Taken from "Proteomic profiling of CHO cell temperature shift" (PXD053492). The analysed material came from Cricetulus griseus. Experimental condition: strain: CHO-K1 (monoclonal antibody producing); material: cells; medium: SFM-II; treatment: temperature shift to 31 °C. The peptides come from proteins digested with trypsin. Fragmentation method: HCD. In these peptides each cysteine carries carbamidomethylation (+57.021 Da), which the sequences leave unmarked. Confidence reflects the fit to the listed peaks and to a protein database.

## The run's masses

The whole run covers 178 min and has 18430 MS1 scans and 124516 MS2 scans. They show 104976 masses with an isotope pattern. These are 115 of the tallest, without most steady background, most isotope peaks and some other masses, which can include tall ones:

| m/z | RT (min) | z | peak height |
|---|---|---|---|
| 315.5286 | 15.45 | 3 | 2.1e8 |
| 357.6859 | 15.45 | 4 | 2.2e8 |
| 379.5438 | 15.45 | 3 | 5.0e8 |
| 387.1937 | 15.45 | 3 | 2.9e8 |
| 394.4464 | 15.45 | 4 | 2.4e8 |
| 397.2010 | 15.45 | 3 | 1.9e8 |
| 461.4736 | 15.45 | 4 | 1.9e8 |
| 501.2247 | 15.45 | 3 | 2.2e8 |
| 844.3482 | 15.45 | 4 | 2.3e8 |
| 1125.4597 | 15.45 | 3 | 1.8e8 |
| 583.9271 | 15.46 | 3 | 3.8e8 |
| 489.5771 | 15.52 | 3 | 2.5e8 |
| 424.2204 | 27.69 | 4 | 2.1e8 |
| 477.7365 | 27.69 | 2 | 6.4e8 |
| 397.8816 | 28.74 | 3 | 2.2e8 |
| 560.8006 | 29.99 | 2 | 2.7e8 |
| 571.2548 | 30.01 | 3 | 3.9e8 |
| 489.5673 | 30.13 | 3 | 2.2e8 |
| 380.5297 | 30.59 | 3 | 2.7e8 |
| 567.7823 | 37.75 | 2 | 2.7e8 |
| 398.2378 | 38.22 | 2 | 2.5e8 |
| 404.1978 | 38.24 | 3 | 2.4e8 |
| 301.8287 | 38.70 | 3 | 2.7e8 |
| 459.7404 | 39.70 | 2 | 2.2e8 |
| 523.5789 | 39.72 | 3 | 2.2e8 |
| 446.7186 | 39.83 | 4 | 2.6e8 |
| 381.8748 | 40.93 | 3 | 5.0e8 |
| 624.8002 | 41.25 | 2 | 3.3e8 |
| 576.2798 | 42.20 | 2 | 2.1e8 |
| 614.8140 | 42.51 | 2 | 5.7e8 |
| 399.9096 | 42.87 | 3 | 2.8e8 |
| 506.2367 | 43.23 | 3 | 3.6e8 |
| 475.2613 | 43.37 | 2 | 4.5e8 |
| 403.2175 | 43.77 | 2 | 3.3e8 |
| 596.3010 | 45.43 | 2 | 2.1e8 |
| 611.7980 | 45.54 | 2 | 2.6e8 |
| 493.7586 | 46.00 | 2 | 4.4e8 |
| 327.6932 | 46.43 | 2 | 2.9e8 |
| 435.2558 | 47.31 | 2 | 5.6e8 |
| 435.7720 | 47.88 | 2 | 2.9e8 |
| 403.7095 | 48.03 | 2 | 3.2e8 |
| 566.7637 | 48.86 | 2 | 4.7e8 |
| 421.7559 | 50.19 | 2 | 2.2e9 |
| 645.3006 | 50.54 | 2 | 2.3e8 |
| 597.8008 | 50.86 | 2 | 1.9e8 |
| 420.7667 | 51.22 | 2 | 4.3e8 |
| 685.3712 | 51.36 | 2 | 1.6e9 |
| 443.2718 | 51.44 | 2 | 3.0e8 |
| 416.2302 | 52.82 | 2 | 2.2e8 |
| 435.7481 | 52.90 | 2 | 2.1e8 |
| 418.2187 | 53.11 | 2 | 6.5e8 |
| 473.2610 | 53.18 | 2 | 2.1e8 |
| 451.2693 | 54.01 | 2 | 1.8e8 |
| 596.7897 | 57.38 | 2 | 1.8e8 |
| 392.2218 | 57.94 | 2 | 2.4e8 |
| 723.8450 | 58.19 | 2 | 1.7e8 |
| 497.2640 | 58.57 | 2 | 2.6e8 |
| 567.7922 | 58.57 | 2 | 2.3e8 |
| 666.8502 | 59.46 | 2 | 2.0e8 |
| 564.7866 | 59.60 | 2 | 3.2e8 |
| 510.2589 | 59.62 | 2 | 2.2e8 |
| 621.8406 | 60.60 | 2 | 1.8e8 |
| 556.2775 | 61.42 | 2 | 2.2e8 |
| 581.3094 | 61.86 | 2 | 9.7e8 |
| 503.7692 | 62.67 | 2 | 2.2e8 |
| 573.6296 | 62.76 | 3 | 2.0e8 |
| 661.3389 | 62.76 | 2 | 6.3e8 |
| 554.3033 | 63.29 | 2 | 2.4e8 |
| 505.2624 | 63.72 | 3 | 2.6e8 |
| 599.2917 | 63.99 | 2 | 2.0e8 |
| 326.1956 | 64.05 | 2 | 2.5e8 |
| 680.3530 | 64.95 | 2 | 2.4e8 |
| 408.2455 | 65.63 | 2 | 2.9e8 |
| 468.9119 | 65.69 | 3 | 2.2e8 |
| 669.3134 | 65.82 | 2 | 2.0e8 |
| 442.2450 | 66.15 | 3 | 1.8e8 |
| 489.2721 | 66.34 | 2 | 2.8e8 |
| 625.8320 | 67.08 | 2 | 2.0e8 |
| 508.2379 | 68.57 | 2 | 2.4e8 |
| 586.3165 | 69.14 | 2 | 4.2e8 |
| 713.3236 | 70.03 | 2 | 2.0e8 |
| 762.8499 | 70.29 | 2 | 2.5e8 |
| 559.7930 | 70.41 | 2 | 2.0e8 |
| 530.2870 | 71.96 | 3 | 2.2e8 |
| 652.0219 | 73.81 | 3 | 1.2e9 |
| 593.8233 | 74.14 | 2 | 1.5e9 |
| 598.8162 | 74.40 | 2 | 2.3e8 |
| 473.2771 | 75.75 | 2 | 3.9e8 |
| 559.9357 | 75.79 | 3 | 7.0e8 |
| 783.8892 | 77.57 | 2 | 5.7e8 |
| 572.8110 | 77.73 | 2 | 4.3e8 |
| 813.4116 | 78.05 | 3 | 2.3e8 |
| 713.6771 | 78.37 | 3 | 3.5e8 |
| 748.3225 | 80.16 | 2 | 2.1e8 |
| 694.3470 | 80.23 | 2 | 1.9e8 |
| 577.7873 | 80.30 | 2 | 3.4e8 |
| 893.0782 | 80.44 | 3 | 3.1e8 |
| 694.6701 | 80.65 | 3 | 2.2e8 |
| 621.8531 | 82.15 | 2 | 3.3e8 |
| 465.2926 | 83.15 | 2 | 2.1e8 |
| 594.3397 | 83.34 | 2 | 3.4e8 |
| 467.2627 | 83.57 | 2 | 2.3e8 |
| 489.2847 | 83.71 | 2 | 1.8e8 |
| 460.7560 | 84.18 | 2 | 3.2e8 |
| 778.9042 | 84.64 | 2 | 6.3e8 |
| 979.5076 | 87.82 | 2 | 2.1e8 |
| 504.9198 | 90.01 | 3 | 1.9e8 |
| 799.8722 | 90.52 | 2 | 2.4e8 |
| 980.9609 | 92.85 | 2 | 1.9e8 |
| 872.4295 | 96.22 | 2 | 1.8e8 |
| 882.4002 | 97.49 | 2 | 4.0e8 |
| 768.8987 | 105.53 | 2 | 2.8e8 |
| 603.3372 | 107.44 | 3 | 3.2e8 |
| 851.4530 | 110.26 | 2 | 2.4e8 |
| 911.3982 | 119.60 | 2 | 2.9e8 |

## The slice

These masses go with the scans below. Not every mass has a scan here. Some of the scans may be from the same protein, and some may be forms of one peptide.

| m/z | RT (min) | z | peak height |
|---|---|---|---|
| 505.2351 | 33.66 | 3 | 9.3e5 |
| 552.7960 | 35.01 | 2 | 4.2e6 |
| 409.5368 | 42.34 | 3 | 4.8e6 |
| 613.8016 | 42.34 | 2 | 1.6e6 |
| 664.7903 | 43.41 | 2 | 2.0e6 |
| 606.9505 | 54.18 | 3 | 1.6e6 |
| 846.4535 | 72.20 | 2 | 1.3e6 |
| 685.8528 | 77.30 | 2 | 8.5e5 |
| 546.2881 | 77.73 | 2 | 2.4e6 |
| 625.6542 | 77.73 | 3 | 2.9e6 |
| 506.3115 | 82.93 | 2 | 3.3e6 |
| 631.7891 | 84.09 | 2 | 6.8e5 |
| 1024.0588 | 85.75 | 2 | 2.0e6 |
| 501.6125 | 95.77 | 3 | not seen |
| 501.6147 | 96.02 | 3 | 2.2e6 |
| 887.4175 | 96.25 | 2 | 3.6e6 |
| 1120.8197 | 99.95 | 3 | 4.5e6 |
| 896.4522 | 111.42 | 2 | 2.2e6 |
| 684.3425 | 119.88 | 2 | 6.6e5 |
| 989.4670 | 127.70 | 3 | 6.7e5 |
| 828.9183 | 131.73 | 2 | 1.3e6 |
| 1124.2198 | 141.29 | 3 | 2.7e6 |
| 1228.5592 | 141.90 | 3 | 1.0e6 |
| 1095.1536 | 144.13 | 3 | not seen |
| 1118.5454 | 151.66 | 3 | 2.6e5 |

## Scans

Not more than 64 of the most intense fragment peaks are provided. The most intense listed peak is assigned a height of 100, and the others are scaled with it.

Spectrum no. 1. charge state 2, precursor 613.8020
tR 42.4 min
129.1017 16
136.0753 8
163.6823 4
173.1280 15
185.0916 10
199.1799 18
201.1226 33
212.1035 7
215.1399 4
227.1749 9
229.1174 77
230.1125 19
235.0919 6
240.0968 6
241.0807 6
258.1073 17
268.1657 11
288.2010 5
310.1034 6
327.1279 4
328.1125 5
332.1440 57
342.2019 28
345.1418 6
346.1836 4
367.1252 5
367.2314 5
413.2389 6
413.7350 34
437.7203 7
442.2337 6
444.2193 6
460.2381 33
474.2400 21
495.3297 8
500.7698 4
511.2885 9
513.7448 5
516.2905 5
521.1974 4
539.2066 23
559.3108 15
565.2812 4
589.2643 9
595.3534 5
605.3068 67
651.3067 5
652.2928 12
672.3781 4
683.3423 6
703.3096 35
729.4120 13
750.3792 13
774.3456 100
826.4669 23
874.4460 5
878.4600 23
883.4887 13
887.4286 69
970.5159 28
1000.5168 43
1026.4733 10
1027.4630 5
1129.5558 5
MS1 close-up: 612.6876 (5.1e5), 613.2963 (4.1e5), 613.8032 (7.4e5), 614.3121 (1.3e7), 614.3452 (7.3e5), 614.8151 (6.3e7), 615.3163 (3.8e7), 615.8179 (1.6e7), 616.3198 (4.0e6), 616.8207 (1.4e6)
Putative peptide: SIEDVHEEIR [85%]; else anything else [15%]
From: Thymidylate kinase (Dtymk, A0A8C2QBX0)
Peak assignments: 173.13: a2 | 201.12: b2 | 288.20: y2 | 513.74: y8^2 | 683.34: y5 | 1026.47: y8

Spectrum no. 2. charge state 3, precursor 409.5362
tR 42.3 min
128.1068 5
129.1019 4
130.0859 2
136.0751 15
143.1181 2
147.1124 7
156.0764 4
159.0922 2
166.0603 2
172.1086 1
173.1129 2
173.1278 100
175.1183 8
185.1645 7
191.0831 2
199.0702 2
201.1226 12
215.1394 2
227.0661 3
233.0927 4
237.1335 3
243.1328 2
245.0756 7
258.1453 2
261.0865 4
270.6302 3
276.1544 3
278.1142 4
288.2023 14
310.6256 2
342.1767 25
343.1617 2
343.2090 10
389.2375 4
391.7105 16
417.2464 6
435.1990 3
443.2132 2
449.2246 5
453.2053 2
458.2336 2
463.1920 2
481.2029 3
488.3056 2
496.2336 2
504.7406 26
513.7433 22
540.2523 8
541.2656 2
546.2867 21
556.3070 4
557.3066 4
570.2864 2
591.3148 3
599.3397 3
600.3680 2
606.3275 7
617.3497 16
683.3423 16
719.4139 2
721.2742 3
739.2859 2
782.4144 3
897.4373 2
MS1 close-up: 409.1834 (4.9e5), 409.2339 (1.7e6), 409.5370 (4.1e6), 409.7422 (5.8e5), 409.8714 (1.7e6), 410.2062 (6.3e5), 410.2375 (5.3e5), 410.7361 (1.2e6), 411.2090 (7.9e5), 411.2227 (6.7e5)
Same neutral mass as scan 1, in a different charge state and at about the same time. Shared peaks include scan 1's b2, y2, y5 and y8^2.
Putative peptide: SIEDVHEEIR [99%]
From: Thymidylate kinase (Dtymk, A0A8C2QBX0)
Peak assignments: 173.13: a2 | 175.12: y1 | 201.12: b2 | 215.14: int IE-28 | 227.07: int ED-18 | 237.13: int VH | 243.13: int IE | 245.08: int ED | 288.20: y2 | 342.18: y5^2 | 391.71: y6^2 | 417.25: y3 | 449.22: y7^2 | 481.20: int EDVH | 504.74: y8-18^2 | 513.74: y8^2 | 546.29: y4 | 570.29: y9^2 | 683.34: y5 | 782.41: y6 | 897.44: y7

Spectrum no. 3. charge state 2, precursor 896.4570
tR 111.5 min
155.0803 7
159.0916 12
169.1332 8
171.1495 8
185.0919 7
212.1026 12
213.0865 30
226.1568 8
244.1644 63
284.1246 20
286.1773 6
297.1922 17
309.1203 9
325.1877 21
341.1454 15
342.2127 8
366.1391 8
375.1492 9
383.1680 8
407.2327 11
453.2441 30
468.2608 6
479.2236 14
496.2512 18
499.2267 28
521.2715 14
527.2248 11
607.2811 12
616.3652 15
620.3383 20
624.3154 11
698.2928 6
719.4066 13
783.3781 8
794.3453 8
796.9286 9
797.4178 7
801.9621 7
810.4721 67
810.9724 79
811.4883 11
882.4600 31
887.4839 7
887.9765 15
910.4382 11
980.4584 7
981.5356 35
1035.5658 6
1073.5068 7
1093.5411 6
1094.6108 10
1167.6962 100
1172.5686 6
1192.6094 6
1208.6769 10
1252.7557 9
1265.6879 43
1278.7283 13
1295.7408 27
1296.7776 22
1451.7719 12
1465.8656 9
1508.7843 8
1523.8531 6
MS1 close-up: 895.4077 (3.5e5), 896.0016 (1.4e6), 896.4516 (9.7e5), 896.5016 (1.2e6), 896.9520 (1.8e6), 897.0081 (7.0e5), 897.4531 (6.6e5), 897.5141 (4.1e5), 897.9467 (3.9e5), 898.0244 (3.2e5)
Putative peptide: PDAGWGNLVYVVNYPK [99%]
From: TAR DNA-binding protein 43 (Tardbp, A0A8C2LUF5)
Peak assignments: 159.09: imm(W) | 185.09: a2 | 213.09: b2 | 226.16: y2-18 | 244.16: y2 | 284.12: b3 | 341.15: b4 | 407.23: y3 | 499.23: a5 | 521.27: y4 | 527.22: b5 | 620.34: y5 | 698.29: b7 | 719.41: y6 | 794.35: b8-17 | 882.46: y7 | 910.44: b9 | 981.54: y8 | 1073.51: b10 | 1094.61: y9 | 1172.57: b11 | 1208.68: y10 | 1265.69: y11 | 1451.77: y12 | 1508.78: y13

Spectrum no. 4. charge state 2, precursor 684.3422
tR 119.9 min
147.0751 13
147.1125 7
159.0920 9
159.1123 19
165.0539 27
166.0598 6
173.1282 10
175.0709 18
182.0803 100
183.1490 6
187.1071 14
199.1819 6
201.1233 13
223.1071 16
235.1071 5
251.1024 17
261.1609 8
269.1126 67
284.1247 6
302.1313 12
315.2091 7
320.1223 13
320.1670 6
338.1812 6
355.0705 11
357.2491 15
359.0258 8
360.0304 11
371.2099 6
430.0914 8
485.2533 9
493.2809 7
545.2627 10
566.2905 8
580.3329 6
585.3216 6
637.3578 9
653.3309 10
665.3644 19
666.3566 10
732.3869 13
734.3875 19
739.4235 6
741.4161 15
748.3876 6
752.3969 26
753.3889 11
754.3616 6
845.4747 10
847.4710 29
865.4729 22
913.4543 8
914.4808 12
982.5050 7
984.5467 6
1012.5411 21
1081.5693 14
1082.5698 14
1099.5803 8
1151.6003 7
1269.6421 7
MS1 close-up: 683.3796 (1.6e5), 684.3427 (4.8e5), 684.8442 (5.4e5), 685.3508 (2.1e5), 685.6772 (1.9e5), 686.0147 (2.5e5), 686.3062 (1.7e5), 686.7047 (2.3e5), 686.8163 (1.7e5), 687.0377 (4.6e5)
Putative peptide: VSDILHSIFSSY [99%]
From: Importin-5 (A0A8C2LJ38)
Peak assignments: 147.08: int SS-28 | 159.11: a2 | 173.13: int SI-28 | 175.07: int SS | 182.08: y1 | 187.11: b2 | 201.12: int SI | 235.11: int FS | 251.10: y2-18 | 261.16: int IF | 269.11: y2 | 284.12: b3-18 | 302.13: b3 | 338.18: int LHS | 665.36: b6 | 734.39: b7-18 | 752.40: b7 | 847.47: b8-18 | 865.47: b8 | 984.55: a9 | 1012.54: b9 | 1081.57: b10-18 | 1082.57: b10-18 isotope | 1099.58: b10

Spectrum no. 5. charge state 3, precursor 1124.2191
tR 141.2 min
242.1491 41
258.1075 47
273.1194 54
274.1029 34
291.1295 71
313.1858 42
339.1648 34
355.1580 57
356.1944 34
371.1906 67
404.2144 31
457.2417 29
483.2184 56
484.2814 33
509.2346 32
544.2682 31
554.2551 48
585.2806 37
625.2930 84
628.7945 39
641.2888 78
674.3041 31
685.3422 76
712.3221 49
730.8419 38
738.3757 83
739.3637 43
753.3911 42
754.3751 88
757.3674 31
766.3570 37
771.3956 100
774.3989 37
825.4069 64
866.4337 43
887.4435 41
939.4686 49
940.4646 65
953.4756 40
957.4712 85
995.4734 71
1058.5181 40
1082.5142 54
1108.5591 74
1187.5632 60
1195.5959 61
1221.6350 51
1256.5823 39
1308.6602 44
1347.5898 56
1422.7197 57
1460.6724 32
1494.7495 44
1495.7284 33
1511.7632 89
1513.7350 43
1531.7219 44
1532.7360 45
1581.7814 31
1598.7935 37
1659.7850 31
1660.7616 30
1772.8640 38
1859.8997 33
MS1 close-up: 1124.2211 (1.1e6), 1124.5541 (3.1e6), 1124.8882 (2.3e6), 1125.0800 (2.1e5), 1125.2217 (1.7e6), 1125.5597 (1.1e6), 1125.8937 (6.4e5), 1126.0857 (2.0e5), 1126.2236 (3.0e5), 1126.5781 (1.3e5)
Putative peptide: QVQTSGGLWTECIAQLSPEQQAAIQELLNSA [99%]
From: Importin-5 (A0A8C2LJ38)
Peak assignments: 242.15: int QL | 258.11: int EQ | 273.12: y3-18 | 274.10: y3-17 | 291.13: y3 | 313.19: int IAQ | 339.16: b3-17 | 355.16: int PEQ | 356.19: b3 | 371.19: int IQE | 404.21: y4 | 457.24: b4 | 483.22: int PEQQ | 544.27: b5 | 554.26: int PEQQA | 625.29: int PEQQAA | 641.29: b7-17 | 753.39: b8-18 | 754.38: b8-17 | 757.37: y7-17 | 771.40: b8 | 774.40: y7 | 939.47: b9-18 | 940.46: b9-17 | 957.47: b9 | 1058.52: b10 | 1187.56: b11 | 1347.59: b12 | 1460.67: b13 | 1494.75: y14-17 | 1511.76: y14 | 1513.74: b14-18 | 1531.72: b14 | 1532.74: b14 isotope | 1581.78: y15-17 | 1598.79: y15 | 1659.79: b15 | 1772.86: b16 | 1859.90: b17

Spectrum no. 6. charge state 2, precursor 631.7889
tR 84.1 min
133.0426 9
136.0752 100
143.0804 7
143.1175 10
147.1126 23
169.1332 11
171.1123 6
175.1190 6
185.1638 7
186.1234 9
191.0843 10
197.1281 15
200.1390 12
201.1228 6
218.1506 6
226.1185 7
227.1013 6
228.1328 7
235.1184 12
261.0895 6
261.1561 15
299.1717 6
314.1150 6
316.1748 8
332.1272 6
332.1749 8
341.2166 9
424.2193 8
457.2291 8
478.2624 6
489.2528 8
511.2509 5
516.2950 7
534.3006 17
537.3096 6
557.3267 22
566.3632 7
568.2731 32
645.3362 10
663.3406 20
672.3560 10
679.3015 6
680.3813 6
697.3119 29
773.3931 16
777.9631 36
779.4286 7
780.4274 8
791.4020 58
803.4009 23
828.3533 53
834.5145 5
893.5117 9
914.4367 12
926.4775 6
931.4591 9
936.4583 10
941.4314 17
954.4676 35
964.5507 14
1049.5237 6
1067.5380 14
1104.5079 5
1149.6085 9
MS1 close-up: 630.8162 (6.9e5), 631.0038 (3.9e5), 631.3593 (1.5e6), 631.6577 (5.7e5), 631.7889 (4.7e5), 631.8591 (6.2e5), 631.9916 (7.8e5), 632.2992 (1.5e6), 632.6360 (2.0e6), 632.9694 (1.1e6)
Putative peptide: [+42.0106]-ASMQMDPELAK [90%]
From: Protein AAR2 homolog (Aar2, G3GXV6)
Peak assignments: 147.11: y1 | 200.14: y2-18 | 201.12: y2-17 | 218.15: y2 | 314.12: b3-18 | 332.13: b3 | 457.23: y8-18^2 | 557.33: y5 | 672.36: y6 | 803.40: y7 | 914.44: y8-17 | 931.46: y8
Probable second peptide in the scan: HPVSLEQYLMEGSYNK (3+, m/z 632.30): 235.12: b2 | 261.16: y2 | 424.22: y3 | 511.25: y4 | 534.30: b5 | 568.27: y5 | 697.31: y6 | 791.40: b7 | 828.35: y7 | 954.47: b8 | 1104.51: y9

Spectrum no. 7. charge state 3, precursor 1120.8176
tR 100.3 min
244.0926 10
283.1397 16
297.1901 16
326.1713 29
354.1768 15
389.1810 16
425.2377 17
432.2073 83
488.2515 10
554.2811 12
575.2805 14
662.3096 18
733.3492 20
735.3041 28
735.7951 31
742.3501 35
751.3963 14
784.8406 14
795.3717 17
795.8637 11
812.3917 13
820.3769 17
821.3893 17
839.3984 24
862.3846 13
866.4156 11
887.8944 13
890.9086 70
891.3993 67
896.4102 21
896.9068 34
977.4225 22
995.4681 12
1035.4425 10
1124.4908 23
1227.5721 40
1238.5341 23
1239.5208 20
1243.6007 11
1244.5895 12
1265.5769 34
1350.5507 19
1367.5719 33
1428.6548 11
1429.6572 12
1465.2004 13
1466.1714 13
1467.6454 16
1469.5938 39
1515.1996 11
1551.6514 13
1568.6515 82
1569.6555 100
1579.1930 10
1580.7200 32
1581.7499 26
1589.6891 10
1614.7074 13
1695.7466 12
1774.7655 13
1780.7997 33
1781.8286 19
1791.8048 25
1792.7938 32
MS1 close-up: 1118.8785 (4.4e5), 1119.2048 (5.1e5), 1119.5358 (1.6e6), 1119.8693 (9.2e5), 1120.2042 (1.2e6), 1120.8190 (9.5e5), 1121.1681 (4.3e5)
Putative peptide: APKPEDIDEEDDDVPDLVENFDEASKNEAN at M+1 [50%]; else anything else [50%]
From: Transcription factor BTF3 (Btf3l4, G3GVZ1), if the peptide is right
Peak assignments: 297.19: b3 | 326.17: int PDL | 425.24: int VPDL | 554.28: int PDLVE | 575.28: y5 | 662.31: y6 | 733.35: y7 | 735.30: b13^2 | 751.40: b7 | 784.84: b14^2 | 862.38: y8 | 866.42: b8 | 887.89: y16-17^2 | 896.41: y16^2 | 896.91: y16^2 isotope | 977.42: y9 | 995.47: b9 | 1124.49: b10 | 1238.53: y11 | 1239.52: b11 | 1350.55: y12-17 | 1367.57: y12 | 1469.59: b13 | 1551.65: b14-17 | 1568.65: b14 | 1569.66: b28-18^2 | 1774.77: y16-17 | 1791.80: y16 | 1792.79: y16 isotope

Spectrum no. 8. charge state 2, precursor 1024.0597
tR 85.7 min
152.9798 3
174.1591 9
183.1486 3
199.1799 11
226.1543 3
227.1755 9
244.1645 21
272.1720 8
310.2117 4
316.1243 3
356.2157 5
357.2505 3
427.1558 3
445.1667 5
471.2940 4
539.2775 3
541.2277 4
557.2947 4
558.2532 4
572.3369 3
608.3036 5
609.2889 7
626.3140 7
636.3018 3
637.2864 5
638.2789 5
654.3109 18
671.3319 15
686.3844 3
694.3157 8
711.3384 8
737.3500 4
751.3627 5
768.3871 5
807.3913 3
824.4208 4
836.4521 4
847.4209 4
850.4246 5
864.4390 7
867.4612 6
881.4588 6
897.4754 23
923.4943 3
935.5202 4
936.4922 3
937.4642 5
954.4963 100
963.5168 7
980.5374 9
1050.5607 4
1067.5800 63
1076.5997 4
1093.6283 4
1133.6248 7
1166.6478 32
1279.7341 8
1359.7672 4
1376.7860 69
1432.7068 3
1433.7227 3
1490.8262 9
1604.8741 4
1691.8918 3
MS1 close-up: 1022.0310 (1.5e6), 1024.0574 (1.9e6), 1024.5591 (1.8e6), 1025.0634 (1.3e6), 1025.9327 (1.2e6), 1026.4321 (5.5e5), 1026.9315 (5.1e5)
Putative peptide: LIESNNPIVLGPNNTNLPK [99%]
From: Importin-5 (A0A8C2LJ38)
Peak assignments: 199.18: a2 | 226.15: y2-18 | 227.18: b2 | 244.16: y2 | 310.21: int PIV | 316.12: int SNN | 356.22: b3 | 357.25: y3 | 445.17: int ESNN | 471.29: y4 | 539.28: b5-18 | 557.29: b5 | 572.34: y5 | 654.31: b6-17 | 671.33: b6 | 686.38: y6 | 751.36: b7-17 | 768.39: b7 | 864.44: b8-17 | 881.46: b8 | 897.48: y8 | 936.49: y9-18 | 937.46: y9-17 | 954.50: y9 | 963.52: b9-17 | 980.54: b9 | 1050.56: y10-17 | 1067.58: y10 | 1076.60: b10-17 | 1093.63: b10 | 1133.62: b11-17 | 1166.65: y11 | 1279.73: y12 | 1359.77: y13-17 | 1376.79: y13 | 1490.83: y14 | 1604.87: y15 | 1691.89: y16

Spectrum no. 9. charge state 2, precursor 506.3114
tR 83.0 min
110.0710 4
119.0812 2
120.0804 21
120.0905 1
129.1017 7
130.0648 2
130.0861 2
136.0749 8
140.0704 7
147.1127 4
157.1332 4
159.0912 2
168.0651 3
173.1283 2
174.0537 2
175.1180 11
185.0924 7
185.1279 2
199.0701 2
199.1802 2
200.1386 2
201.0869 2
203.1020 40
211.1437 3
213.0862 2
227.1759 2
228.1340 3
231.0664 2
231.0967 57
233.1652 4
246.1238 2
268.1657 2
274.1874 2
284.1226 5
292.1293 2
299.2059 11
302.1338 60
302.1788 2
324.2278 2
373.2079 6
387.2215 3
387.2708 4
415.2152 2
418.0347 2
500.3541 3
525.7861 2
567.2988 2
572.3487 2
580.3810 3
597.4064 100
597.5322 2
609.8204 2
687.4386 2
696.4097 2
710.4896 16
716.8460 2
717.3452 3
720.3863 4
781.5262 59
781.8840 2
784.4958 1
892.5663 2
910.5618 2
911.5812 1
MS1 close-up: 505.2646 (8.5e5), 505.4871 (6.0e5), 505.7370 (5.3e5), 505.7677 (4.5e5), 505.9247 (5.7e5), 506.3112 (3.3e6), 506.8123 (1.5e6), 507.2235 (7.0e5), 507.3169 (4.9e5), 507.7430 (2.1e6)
Putative peptide: TEALPLLVR [99%]
From: a variant or close relative of Importin-5 (A0A8C2LJ38)
Peak assignments: 157.13: int AL-28 | 175.12: y1 | 185.13: int AL | 199.18: int LL-28 | 201.09: int EA | 203.10: a2 | 211.14: int LP | 213.09: b2-18 | 227.18: int LL | 231.10: b2 | 274.19: y2 | 284.12: b3-18 | 299.21: y5^2 | 302.13: b3 | 324.23: int LPL | 387.22: a4 | 387.27: y3 | 415.22: b4 | 500.35: y4 | 580.38: y5-17 | 597.41: y5 | 710.49: y6 | 781.53: y7 | 892.57: y8-18 | 910.56: y8

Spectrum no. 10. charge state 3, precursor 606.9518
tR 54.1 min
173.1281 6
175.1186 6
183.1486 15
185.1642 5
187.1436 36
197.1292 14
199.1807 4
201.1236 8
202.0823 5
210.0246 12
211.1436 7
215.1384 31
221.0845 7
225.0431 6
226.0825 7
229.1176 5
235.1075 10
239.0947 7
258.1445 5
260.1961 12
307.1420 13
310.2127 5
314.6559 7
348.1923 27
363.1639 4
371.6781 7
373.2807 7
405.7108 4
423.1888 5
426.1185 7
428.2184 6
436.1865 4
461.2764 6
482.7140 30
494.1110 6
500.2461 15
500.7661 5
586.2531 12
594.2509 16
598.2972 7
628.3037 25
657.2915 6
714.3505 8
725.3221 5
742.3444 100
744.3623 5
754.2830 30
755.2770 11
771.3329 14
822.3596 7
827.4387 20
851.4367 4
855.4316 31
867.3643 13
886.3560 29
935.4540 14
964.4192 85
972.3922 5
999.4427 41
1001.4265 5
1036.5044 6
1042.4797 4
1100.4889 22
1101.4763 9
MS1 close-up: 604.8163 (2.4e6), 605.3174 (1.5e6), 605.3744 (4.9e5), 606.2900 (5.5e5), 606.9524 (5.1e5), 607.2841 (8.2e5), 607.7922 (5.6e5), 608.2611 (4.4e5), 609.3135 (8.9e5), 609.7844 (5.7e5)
Putative peptide: DRVEQNLPLCGTECK [99%]
From: Protein AAR2 homolog (Aar2, G3GXV6)
Peak assignments: 183.15: int LP-28 | 201.12: int VE-28 | 211.14: int LP | 229.12: int VE | 307.14: y2 | 314.66: b5^2 | 363.16: b6-17^2 | 371.68: b6^2 | 428.22: b7^2 | 436.19: y3 | 482.71: y8^2 | 500.25: b4 | 594.25: y5 | 628.30: b5 | 714.35: a6 | 725.32: b6-17 | 742.34: b6 | 754.28: y6 | 827.44: a7 | 855.43: b7 | 867.36: y7 | 935.45: b8-17 | 964.42: y8

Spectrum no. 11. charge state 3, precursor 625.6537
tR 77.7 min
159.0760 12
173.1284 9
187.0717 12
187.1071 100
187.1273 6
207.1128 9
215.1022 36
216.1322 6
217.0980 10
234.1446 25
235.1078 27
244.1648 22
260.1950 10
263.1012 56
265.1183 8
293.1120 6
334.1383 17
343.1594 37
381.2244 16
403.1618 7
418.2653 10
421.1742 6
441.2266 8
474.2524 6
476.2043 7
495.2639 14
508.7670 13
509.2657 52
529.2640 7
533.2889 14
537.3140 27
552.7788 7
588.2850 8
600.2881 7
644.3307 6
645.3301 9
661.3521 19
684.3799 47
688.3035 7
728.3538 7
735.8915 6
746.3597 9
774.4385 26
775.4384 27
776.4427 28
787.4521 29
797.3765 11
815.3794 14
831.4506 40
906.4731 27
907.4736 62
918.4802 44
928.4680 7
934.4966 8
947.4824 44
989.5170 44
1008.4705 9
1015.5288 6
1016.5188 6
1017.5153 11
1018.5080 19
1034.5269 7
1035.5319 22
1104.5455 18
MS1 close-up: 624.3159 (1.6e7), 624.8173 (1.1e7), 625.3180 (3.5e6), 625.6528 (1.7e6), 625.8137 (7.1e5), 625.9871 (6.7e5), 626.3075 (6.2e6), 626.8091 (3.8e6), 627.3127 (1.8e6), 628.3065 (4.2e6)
Putative peptide: ADDKVAQSLCGEDLIIK [90%]
From: TAR DNA-binding protein 43 (Tardbp, A0A8C2LUF5)
Peak assignments: 159.08: a2 | 187.07: b2 | 260.20: y2 | 474.25: y8^2 | 529.26: b5 | 600.29: b6 | 728.35: b7 | 787.45: y7 | 797.38: b8-18 | 815.38: b8 | 928.47: b9 | 947.48: y8

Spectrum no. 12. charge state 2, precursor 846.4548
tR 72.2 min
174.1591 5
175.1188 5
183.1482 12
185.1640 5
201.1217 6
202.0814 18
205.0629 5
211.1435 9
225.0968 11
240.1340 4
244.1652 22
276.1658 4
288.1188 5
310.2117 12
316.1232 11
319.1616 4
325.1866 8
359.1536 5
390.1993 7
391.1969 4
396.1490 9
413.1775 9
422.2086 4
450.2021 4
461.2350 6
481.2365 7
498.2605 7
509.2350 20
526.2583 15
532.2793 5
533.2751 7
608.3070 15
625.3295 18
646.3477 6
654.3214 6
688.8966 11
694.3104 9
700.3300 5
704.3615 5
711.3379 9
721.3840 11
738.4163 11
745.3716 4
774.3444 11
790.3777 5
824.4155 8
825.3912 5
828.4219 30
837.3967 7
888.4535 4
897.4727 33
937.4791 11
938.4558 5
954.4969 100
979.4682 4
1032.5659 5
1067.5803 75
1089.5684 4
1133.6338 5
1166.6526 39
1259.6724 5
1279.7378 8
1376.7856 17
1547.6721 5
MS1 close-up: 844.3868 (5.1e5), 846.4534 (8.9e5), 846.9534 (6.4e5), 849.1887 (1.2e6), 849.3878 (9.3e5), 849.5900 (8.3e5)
Compared with scan 8, the neutral mass is about 355.21 Da lighter. The peaks in common include that scan's y2, y8, y9, y10, y11, y12 and y13. Moved by the same mass: that scan's b5 to 202.08 (b2 here), b6 to 316.12 (b3 here), b7 to 413.18 (b4 here), b8 to 526.26 (b5 here), b9 to 625.33 (b6 here).
Putative peptide: SNNPIVLGPNNTNLPK [98%]
From: Importin-5 (A0A8C2LJ38)
Peak assignments: 183.15: int PI-28 | 202.08: b2 | 211.14: int PI | 244.17: y2 | 310.21: int PIV | 316.12: b3 | 325.19: int NPI | 396.15: b4-17 | 413.18: b4 | 509.24: b5-17 | 526.26: b5 | 608.31: b6-17 | 625.33: b6 | 654.32: int PNNTNL | 688.90: y13^2 | 721.38: b7-17 | 738.42: b7 | 897.47: y8 | 937.48: y9-17 | 954.50: y9 | 1067.58: y10 | 1166.65: y11 | 1279.74: y12 | 1376.79: y13

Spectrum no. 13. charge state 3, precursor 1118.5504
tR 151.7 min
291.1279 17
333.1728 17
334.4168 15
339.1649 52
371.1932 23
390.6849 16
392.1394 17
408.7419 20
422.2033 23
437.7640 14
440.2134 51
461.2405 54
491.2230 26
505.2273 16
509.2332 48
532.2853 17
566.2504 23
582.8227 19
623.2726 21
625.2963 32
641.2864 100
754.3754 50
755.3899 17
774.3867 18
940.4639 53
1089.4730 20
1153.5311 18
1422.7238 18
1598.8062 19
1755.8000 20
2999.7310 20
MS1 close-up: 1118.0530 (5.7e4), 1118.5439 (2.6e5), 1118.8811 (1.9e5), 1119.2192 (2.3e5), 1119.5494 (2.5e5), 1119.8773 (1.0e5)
Putative peptide: Q[-17.0265]VQTSGGLWTECIAQLSPEQQAAIQELLNSA [20%]; else QVQ[-17.0265]TSGGLWTECIAQLSPEQQAAIQELLNSA [20%]; else anything else [60%]
From: Importin-5 (A0A8C2LJ38), if the peptide is right
Peak assignments under the best match: 291.13: y3 | 339.16: b3 | 371.19: int IQE | 422.20: b4-18 | 440.21: b4 | 509.23: b5-18 | 566.25: b6-18 | 623.27: b7-18 | 625.30: int PEQQAA | 641.29: b7 | 754.38: b8 | 774.39: y7 | 940.46: b9 | 1153.53: b11-17 | 1598.81: y15

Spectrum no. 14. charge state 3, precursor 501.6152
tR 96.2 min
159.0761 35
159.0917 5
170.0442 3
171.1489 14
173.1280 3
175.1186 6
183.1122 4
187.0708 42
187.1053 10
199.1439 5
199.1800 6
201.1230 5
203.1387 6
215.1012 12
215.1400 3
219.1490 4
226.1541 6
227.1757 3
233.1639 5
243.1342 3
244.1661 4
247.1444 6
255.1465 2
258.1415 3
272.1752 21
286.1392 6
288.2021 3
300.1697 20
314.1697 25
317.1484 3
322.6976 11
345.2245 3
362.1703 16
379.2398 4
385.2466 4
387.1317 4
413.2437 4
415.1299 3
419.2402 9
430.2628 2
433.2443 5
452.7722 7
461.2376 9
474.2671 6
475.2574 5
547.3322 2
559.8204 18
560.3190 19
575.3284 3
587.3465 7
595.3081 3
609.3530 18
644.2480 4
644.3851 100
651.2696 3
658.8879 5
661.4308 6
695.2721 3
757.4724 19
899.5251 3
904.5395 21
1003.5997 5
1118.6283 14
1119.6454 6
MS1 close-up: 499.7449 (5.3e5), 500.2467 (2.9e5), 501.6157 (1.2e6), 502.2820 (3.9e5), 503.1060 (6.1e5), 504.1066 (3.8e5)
Putative peptide: GEVVDVFIPKPFR [98%]
From: TAR DNA-binding protein 43 (Tardbp, A0A8C2LUF5)
Peak assignments: 159.08: a2 | 171.15: int VV-28 | 175.12: y1 | 187.07: b2 | 187.11: int VD-28 | 199.14: int VV | 215.10: int VD | 219.15: int VF-28 | 226.15: int PK | 247.14: int VF | 258.14: a3 | 286.14: b3 | 314.17: int VVD | 322.70: y5^2 | 362.17: int DVF | 379.24: y6^2 | 419.24: y3 | 452.77: y7^2 | 461.24: int VDVF | 475.26: int DVFI | 547.33: y4 | 559.82: y9^2 | 560.32: y9^2 isotope | 609.35: y10^2 | 644.39: y5 | 658.89: y11^2 | 757.47: y6 | 904.54: y7 | 1003.60: y8 | 1118.63: y9

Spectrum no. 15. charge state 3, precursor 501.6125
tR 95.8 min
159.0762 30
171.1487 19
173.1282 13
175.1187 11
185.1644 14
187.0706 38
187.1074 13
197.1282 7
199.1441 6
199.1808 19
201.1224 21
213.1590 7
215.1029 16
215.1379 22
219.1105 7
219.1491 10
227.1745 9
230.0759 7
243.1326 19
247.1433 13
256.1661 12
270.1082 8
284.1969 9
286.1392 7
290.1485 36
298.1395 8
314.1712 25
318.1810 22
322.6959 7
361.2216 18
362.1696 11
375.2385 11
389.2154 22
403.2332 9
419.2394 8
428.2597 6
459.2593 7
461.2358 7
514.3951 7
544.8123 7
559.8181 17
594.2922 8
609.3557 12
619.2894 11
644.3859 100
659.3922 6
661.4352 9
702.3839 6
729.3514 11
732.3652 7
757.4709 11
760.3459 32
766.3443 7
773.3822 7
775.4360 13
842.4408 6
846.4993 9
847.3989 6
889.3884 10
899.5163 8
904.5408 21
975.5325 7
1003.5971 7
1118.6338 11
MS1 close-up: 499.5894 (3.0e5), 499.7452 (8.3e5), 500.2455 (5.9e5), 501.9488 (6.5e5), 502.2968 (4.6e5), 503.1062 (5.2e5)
The same precursor as scan 14 and at about the same time. Recurring here: scan 14's y5, y5^2, y6, y7, y8, y9, y9^2 and y10^2.
Putative peptide: GEVVDVFIPKPFR [99%]
From: TAR DNA-binding protein 43 (Tardbp, A0A8C2LUF5)
Peak assignments: 159.08: a2 | 175.12: y1 | 187.07: b2 | 286.14: b3 | 314.17: int VVD | 322.70: y5^2 | 362.17: int DVF | 419.24: y3 | 461.24: int VDVF | 559.82: y9^2 | 609.36: y10^2 | 644.39: y5 | 757.47: y6 | 904.54: y7 | 1003.60: y8 | 1118.63: y9

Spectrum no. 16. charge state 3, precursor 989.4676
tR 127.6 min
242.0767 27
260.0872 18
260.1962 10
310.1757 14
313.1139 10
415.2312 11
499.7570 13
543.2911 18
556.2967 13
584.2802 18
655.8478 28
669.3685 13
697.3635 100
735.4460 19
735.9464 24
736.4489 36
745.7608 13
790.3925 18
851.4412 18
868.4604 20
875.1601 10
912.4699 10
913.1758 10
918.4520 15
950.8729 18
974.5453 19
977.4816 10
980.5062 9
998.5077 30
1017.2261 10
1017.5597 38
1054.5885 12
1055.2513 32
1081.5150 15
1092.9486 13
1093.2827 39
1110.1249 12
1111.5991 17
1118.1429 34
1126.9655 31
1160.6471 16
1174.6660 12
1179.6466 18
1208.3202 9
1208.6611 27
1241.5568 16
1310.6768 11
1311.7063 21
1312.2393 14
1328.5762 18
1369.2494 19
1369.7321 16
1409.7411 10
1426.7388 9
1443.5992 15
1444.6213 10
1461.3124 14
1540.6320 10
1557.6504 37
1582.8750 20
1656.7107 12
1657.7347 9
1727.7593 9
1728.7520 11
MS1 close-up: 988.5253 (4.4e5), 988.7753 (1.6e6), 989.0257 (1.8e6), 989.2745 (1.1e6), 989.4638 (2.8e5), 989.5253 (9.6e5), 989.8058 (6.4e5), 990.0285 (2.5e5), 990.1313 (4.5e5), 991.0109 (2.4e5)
Putative peptide: HFADLLPGFLQAVNDSCYQNDDSVLK [99%]
From: Importin-5 (A0A8C2LJ38)
Peak assignments: 260.20: y2 | 415.23: int LPGF | 499.76: b9^2 | 543.29: int PGFLQ | 556.30: b10^2 | 584.28: b5 | 655.85: b12^2 | 669.37: a6 | 697.36: b6 | 790.39: y7 | 851.44: b8 | 918.45: y8 | 980.51: b9-18 | 998.51: b9 | 1081.52: y9 | 1111.60: b10 | 1241.56: y10 | 1310.68: b12 | 1328.58: y11 | 1409.74: b13 | 1443.60: y12 | 1540.63: y13-17 | 1557.65: y13 | 1656.71: y14 | 1727.76: y15 | 1728.75: y15 isotope

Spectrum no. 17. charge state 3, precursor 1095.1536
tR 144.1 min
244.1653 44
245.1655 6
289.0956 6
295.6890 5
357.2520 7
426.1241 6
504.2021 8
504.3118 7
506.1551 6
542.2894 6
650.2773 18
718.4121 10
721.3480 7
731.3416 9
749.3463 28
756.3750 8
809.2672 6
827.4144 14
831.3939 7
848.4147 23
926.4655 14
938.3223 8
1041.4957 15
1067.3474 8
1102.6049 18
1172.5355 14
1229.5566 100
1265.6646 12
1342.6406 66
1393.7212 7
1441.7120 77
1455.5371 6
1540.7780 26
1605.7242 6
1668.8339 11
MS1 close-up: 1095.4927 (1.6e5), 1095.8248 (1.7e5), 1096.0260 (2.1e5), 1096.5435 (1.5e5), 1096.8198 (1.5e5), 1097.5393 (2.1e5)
Putative peptide: CTEDMTAEELQQFFCQYGEVVDVFIPK [90%]
From: TAR DNA-binding protein 43 (Tardbp, A0A8C2LUF5)
Peak assignments: 244.17: y2 | 357.25: y3 | 504.31: y4 | 506.16: b4 | 718.41: y6 | 809.27: b7 | 938.32: b8 | 1067.35: b9 | 1102.60: y10 | 1229.56: y20-17^2 | 1265.66: y11 | 1393.72: y12

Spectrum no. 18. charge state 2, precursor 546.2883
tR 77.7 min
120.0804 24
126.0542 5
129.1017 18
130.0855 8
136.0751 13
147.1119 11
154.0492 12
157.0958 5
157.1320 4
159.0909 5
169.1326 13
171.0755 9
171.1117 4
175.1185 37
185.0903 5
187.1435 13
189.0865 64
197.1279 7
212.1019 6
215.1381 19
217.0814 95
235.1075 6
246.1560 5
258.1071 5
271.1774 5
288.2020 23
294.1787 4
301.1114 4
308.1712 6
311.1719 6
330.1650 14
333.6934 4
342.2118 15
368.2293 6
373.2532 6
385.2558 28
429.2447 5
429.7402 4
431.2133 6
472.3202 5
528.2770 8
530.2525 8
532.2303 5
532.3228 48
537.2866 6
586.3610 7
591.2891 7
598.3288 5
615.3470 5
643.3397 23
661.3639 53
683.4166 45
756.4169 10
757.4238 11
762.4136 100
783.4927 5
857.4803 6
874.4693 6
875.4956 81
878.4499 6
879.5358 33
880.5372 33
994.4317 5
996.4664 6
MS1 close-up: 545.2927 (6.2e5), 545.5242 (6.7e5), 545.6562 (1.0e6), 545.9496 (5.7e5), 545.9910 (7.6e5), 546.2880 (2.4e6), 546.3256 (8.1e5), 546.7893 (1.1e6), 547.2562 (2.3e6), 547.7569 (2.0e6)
Putative peptide: SELTEFPLR [99%]
From: SPARC (Sparc, A0A8C2MNY6)
Peak assignments: 120.08: imm(F) | 175.12: y1 | 187.14: int LT-28 | 189.09: a2 | 197.13: int LT-18 | 215.14: int LT | 217.08: b2 | 271.18: y2-17 | 288.20: y2 | 330.17: b3 | 368.23: y3-17 | 385.26: y3 | 429.24: y7-18^2 | 429.74: y7-17^2 | 431.21: b4 | 532.32: y4 | 537.29: parent-18^2 | 661.36: y5 | 762.41: y6 | 857.48: y7-18 | 875.50: y7

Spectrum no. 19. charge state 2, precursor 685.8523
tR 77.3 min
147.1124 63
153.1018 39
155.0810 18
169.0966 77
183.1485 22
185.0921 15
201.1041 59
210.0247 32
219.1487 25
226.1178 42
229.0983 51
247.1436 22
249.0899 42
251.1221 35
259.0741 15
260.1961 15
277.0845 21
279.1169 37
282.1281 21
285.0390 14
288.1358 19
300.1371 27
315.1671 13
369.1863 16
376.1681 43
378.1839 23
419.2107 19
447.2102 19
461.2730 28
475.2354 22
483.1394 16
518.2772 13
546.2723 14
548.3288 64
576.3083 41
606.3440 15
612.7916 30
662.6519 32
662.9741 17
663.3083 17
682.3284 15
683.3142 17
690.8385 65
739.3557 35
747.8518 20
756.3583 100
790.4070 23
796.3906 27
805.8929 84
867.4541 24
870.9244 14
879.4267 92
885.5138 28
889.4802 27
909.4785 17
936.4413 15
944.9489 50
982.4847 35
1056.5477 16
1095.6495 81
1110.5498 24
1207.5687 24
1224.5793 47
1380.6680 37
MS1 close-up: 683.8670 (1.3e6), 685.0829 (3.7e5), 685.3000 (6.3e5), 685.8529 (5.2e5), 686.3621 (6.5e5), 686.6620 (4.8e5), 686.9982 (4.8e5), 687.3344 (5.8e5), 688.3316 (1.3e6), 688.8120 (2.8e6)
Putative peptide: ATAAFILANEHNV [90%]
From: Importin-5 (A0A8C2LJ38)
Peak assignments: 155.08: b2-18 | 226.12: b3-18 | 315.17: b4 | 369.19: y3 | 683.31: y6 | 796.39: y7 | 909.48: y8 | 1056.55: y9 | 1110.55: y10-17

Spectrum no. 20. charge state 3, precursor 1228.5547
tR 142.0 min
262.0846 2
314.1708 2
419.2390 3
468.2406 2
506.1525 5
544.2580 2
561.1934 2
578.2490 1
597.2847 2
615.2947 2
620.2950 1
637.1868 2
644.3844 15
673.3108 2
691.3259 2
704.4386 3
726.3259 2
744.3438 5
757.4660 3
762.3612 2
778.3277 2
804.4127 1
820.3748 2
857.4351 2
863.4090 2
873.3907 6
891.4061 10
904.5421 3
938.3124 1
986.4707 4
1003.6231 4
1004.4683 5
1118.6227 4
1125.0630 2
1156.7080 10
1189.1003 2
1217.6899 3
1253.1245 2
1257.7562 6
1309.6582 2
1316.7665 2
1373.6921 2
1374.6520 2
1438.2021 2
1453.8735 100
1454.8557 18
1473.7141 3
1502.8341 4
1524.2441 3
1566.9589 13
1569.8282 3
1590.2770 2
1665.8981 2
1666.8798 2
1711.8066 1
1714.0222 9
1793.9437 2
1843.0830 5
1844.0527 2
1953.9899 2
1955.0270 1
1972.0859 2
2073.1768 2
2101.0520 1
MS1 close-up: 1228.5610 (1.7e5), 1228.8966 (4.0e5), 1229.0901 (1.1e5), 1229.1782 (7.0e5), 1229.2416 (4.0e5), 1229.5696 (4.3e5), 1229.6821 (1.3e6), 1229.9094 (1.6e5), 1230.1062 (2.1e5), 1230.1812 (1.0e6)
Against scan 17, this peptide measures about 400.20 Da heavier. Recurring here: that scan's b4 and b8. Shifted by that mass: that scan's y2 to 644.38 (y5 here), y3 to 757.47 (y6 here), y6 to 1118.62 (y9 here), y10 to 1502.83 (y13 here), y11 to 1665.90 (y14 here).
Putative peptide: CTEDMTAEELQQFFCQYGEVVDVFIPKPFR [99%]
From: TAR DNA-binding protein 43 (Tardbp, A0A8C2LUF5)
Peak assignments: 262.08: b2 | 419.24: y3 | 506.15: b4 | 637.19: b5 | 644.38: y5 | 757.47: y6 | 904.54: y7 | 938.31: b8 | 1003.62: y8 | 1118.62: y9 | 1217.69: y10 | 1316.77: y11 | 1373.69: y22^2 | 1438.20: y23^2 | 1473.71: y24^2 | 1502.83: y13 | 1524.24: y25^2 | 1665.90: y14 | 1711.81: y28^2 | 1793.94: y15 | 1953.99: y16 | 2101.05: y17
Probable second peptide in the scan: AELATEEFLPVTPILEGFVILR (2+, m/z 1229.18): 314.17: b3 | 615.29: b6 | 704.44: y6 | 891.41: b8 | 1156.71: y10 | 1257.76: y11 | 1453.87: y13 | 1566.96: y14 | 1714.02: y15

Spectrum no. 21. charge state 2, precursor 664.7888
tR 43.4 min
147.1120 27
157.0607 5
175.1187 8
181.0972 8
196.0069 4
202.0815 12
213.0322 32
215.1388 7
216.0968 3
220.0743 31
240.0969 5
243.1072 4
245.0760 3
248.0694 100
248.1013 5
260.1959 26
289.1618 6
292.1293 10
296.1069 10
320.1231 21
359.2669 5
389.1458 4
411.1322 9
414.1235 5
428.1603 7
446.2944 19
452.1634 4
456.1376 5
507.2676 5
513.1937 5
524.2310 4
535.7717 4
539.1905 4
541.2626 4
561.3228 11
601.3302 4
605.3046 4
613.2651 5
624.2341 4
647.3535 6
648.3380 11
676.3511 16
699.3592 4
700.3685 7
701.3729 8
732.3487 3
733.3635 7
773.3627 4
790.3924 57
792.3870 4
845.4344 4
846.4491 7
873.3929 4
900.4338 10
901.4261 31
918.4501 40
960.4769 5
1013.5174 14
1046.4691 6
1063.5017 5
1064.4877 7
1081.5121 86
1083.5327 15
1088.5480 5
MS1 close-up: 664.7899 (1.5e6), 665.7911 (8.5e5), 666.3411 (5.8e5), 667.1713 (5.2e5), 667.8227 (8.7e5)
Against scan 16, this peptide measures about 1637.82 Da lighter. The peaks in common include scan 16's y2, y7, y8 and y9.
Putative peptide: SCYQNDDSVLK [99%]
From: Importin-5 (A0A8C2LJ38)
Peak assignments: 147.11: y1 | 220.07: a2 | 243.11: int QN | 248.07: b2 | 260.20: y2 | 292.13: int YQ | 359.27: y3 | 411.13: b3 | 446.29: y4 | 539.19: b4 | 541.26: y9^2 | 561.32: y5 | 676.35: y6 | 773.36: y7-17 | 790.39: y7 | 900.43: y8-18 | 901.43: y8-17 | 918.45: y8 | 1063.50: y9-18 | 1064.49: y9-17 | 1081.51: y9

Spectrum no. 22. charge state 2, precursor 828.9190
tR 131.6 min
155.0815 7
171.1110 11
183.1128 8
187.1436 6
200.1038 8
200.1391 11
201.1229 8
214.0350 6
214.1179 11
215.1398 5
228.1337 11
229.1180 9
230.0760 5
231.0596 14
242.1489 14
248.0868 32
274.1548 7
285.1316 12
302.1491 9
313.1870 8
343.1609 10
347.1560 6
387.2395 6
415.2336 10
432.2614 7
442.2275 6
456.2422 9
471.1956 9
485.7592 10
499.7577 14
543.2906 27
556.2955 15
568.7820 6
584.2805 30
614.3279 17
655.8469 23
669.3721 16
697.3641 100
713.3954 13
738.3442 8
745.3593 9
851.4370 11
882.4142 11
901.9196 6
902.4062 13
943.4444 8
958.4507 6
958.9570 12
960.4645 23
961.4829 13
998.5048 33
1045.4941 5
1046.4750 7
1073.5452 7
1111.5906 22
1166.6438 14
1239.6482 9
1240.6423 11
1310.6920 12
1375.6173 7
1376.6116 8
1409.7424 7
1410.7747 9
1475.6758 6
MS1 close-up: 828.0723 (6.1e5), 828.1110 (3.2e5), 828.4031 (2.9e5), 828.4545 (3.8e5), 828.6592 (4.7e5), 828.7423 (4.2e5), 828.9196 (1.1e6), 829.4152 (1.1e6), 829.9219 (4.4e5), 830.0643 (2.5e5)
Relative to scan 16, the neutral mass is about 1309.56 Da lighter. The peaks in common include scan 16's b8, b9, b9^2, b10, b10^2, b12, b12^2 and b13. Moved by the same mass: scan 16's y13 to 248.09 (y2 here), y14 to 347.16 (y3 here).
Putative peptide: HFADLLPGFLQAVND [99%]
From: Importin-5 (A0A8C2LJ38)
Peak assignments: 155.08: int PG | 171.11: int AV | 200.10: int QA | 201.12: int DL-28 | 214.12: int VN | 229.12: int DL | 230.08: y2-18 | 231.06: y2-17 | 242.15: int LQ | 248.09: y2 | 285.13: b2 | 302.15: int PGF | 313.19: int LQA | 347.16: y3 | 415.23: int LPGF | 471.20: b4 | 499.76: b9^2 | 543.29: int PGFLQ | 556.30: b10^2 | 584.28: b5 | 614.33: int PGFLQA | 655.85: b12^2 | 669.37: a6 | 697.36: b6 | 851.44: b8 | 943.44: y9-17 | 960.46: y9 | 998.50: b9 | 1073.55: y10 | 1111.59: b10 | 1239.65: b11 | 1240.64: b11 isotope | 1310.69: b12 | 1409.74: b13

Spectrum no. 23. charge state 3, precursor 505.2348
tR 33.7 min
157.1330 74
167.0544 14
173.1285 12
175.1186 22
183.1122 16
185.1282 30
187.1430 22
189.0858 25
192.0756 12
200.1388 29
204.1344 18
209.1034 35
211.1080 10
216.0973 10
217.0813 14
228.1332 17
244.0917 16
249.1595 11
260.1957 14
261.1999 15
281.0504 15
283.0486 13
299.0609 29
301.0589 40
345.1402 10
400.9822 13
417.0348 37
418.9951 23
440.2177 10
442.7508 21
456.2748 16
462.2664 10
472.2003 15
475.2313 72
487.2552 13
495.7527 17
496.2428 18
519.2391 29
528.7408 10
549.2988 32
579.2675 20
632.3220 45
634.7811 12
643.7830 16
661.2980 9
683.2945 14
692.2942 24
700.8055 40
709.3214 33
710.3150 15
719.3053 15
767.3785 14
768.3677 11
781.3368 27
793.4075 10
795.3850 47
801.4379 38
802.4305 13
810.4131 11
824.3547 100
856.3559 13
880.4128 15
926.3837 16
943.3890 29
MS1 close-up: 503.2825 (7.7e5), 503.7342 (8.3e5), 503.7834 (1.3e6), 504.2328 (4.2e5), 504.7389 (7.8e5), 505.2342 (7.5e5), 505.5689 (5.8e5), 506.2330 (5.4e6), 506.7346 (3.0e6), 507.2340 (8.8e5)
Putative peptide: INETISHEDPCAK [99%]
From: a variant or close relative of Importin-5 (A0A8C2LJ38)
Peak assignments: 200.14: a2 | 211.11: b2-17 | 228.13: b2 | 345.14: int NET | 440.22: b4-18 | 472.20: y8^2 | 475.23: y4 | 528.74: y9^2 | 579.27: y10^2 | 634.78: y11-18^2 | 643.78: y11^2 | 692.29: y12-17^2 | 700.81: y12^2 | 719.31: y6 | 795.39: b7 | 856.36: y7 | 943.39: y8
Probable second peptide in the scan: ALDCSSSIR (2+, m/z 504.74): 175.12: y1 | 185.13: b2 | 462.27: y4 | 549.30: y5 | 709.32: y6 | 824.35: y7

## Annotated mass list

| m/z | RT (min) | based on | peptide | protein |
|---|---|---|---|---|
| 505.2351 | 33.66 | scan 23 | INETISHEDPCAK | a variant or close relative of Importin-5 (A0A8C2LJ38) |
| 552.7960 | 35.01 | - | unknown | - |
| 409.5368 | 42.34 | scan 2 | SIEDVHEEIR | Dtymk |
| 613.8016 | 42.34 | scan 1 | SIEDVHEEIR | Dtymk |
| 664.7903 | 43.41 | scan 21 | SCYQNDDSVLK | Importin-5 (A0A8C2LJ38) |
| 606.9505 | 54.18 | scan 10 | DRVEQNLPLCGTECK | Aar2 |
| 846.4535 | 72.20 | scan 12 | SNNPIVLGPNNTNLPK | Importin-5 (A0A8C2LJ38) |
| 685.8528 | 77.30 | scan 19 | ATAAFILANEHNV | Importin-5 (A0A8C2LJ38) |
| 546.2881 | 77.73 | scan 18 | SELTEFPLR | Sparc |
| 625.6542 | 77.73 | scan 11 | ADDKVAQSLCGEDLIIK | Tardbp |
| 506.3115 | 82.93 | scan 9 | TEALPLLVR | a variant or close relative of Importin-5 (A0A8C2LJ38) |
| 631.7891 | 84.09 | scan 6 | [+42.0106]-ASMQMDPELAK | Aar2 |
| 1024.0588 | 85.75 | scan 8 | LIESNNPIVLGPNNTNLPK | Importin-5 (A0A8C2LJ38) |
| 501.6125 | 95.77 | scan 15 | GEVVDVFIPKPFR | Tardbp |
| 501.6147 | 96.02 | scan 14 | GEVVDVFIPKPFR | Tardbp |
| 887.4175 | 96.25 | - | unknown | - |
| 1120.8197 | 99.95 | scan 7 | APKPEDIDEEDDDVPDLVENFDEASKNEAN at M+1 (uncertain) | Btf3l4, if the peptide is right |
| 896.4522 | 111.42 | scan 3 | PDAGWGNLVYVVNYPK | Tardbp |
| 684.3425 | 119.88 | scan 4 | VSDILHSIFSSY | Importin-5 (A0A8C2LJ38) |
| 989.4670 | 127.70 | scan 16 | HFADLLPGFLQAVNDSCYQNDDSVLK | Importin-5 (A0A8C2LJ38) |
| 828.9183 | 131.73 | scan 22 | HFADLLPGFLQAVND | Importin-5 (A0A8C2LJ38) |
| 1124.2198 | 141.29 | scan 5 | QVQTSGGLWTECIAQLSPEQQAAIQELLNSA | Importin-5 (A0A8C2LJ38) |
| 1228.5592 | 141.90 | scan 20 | CTEDMTAEELQQFFCQYGEVVDVFIPKPFR | Tardbp |
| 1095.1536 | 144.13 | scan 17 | CTEDMTAEELQQFFCQYGEVVDVFIPK | Tardbp |
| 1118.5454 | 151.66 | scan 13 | Q[-17.0265]VQTSGGLWTECIAQLSPEQQAAIQELLNSA (only a guess) | Importin-5 (A0A8C2LJ38), if the peptide is right |

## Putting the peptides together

- Scans 3, 11, 14, 15, 17 and 20: 5 peptides of TAR DNA-binding protein 43 (Tardbp, A0A8C2LUF5). These scans cover residues 64-79, 198-227 and 235-251 of its 414 residues.
- Scans 4, 5, 8, 9, 12, 16, 19, 21, 22 and 23: 10 peptides of Importin-5 (A0A8C2LJ38) or of its close relatives. Scan 13 may belong here too.
- Scans 6 and 10: 2 peptides of Protein AAR2 homolog (Aar2, G3GXV6). These scans cover residues 2-12 and 172-186 of its 384 residues.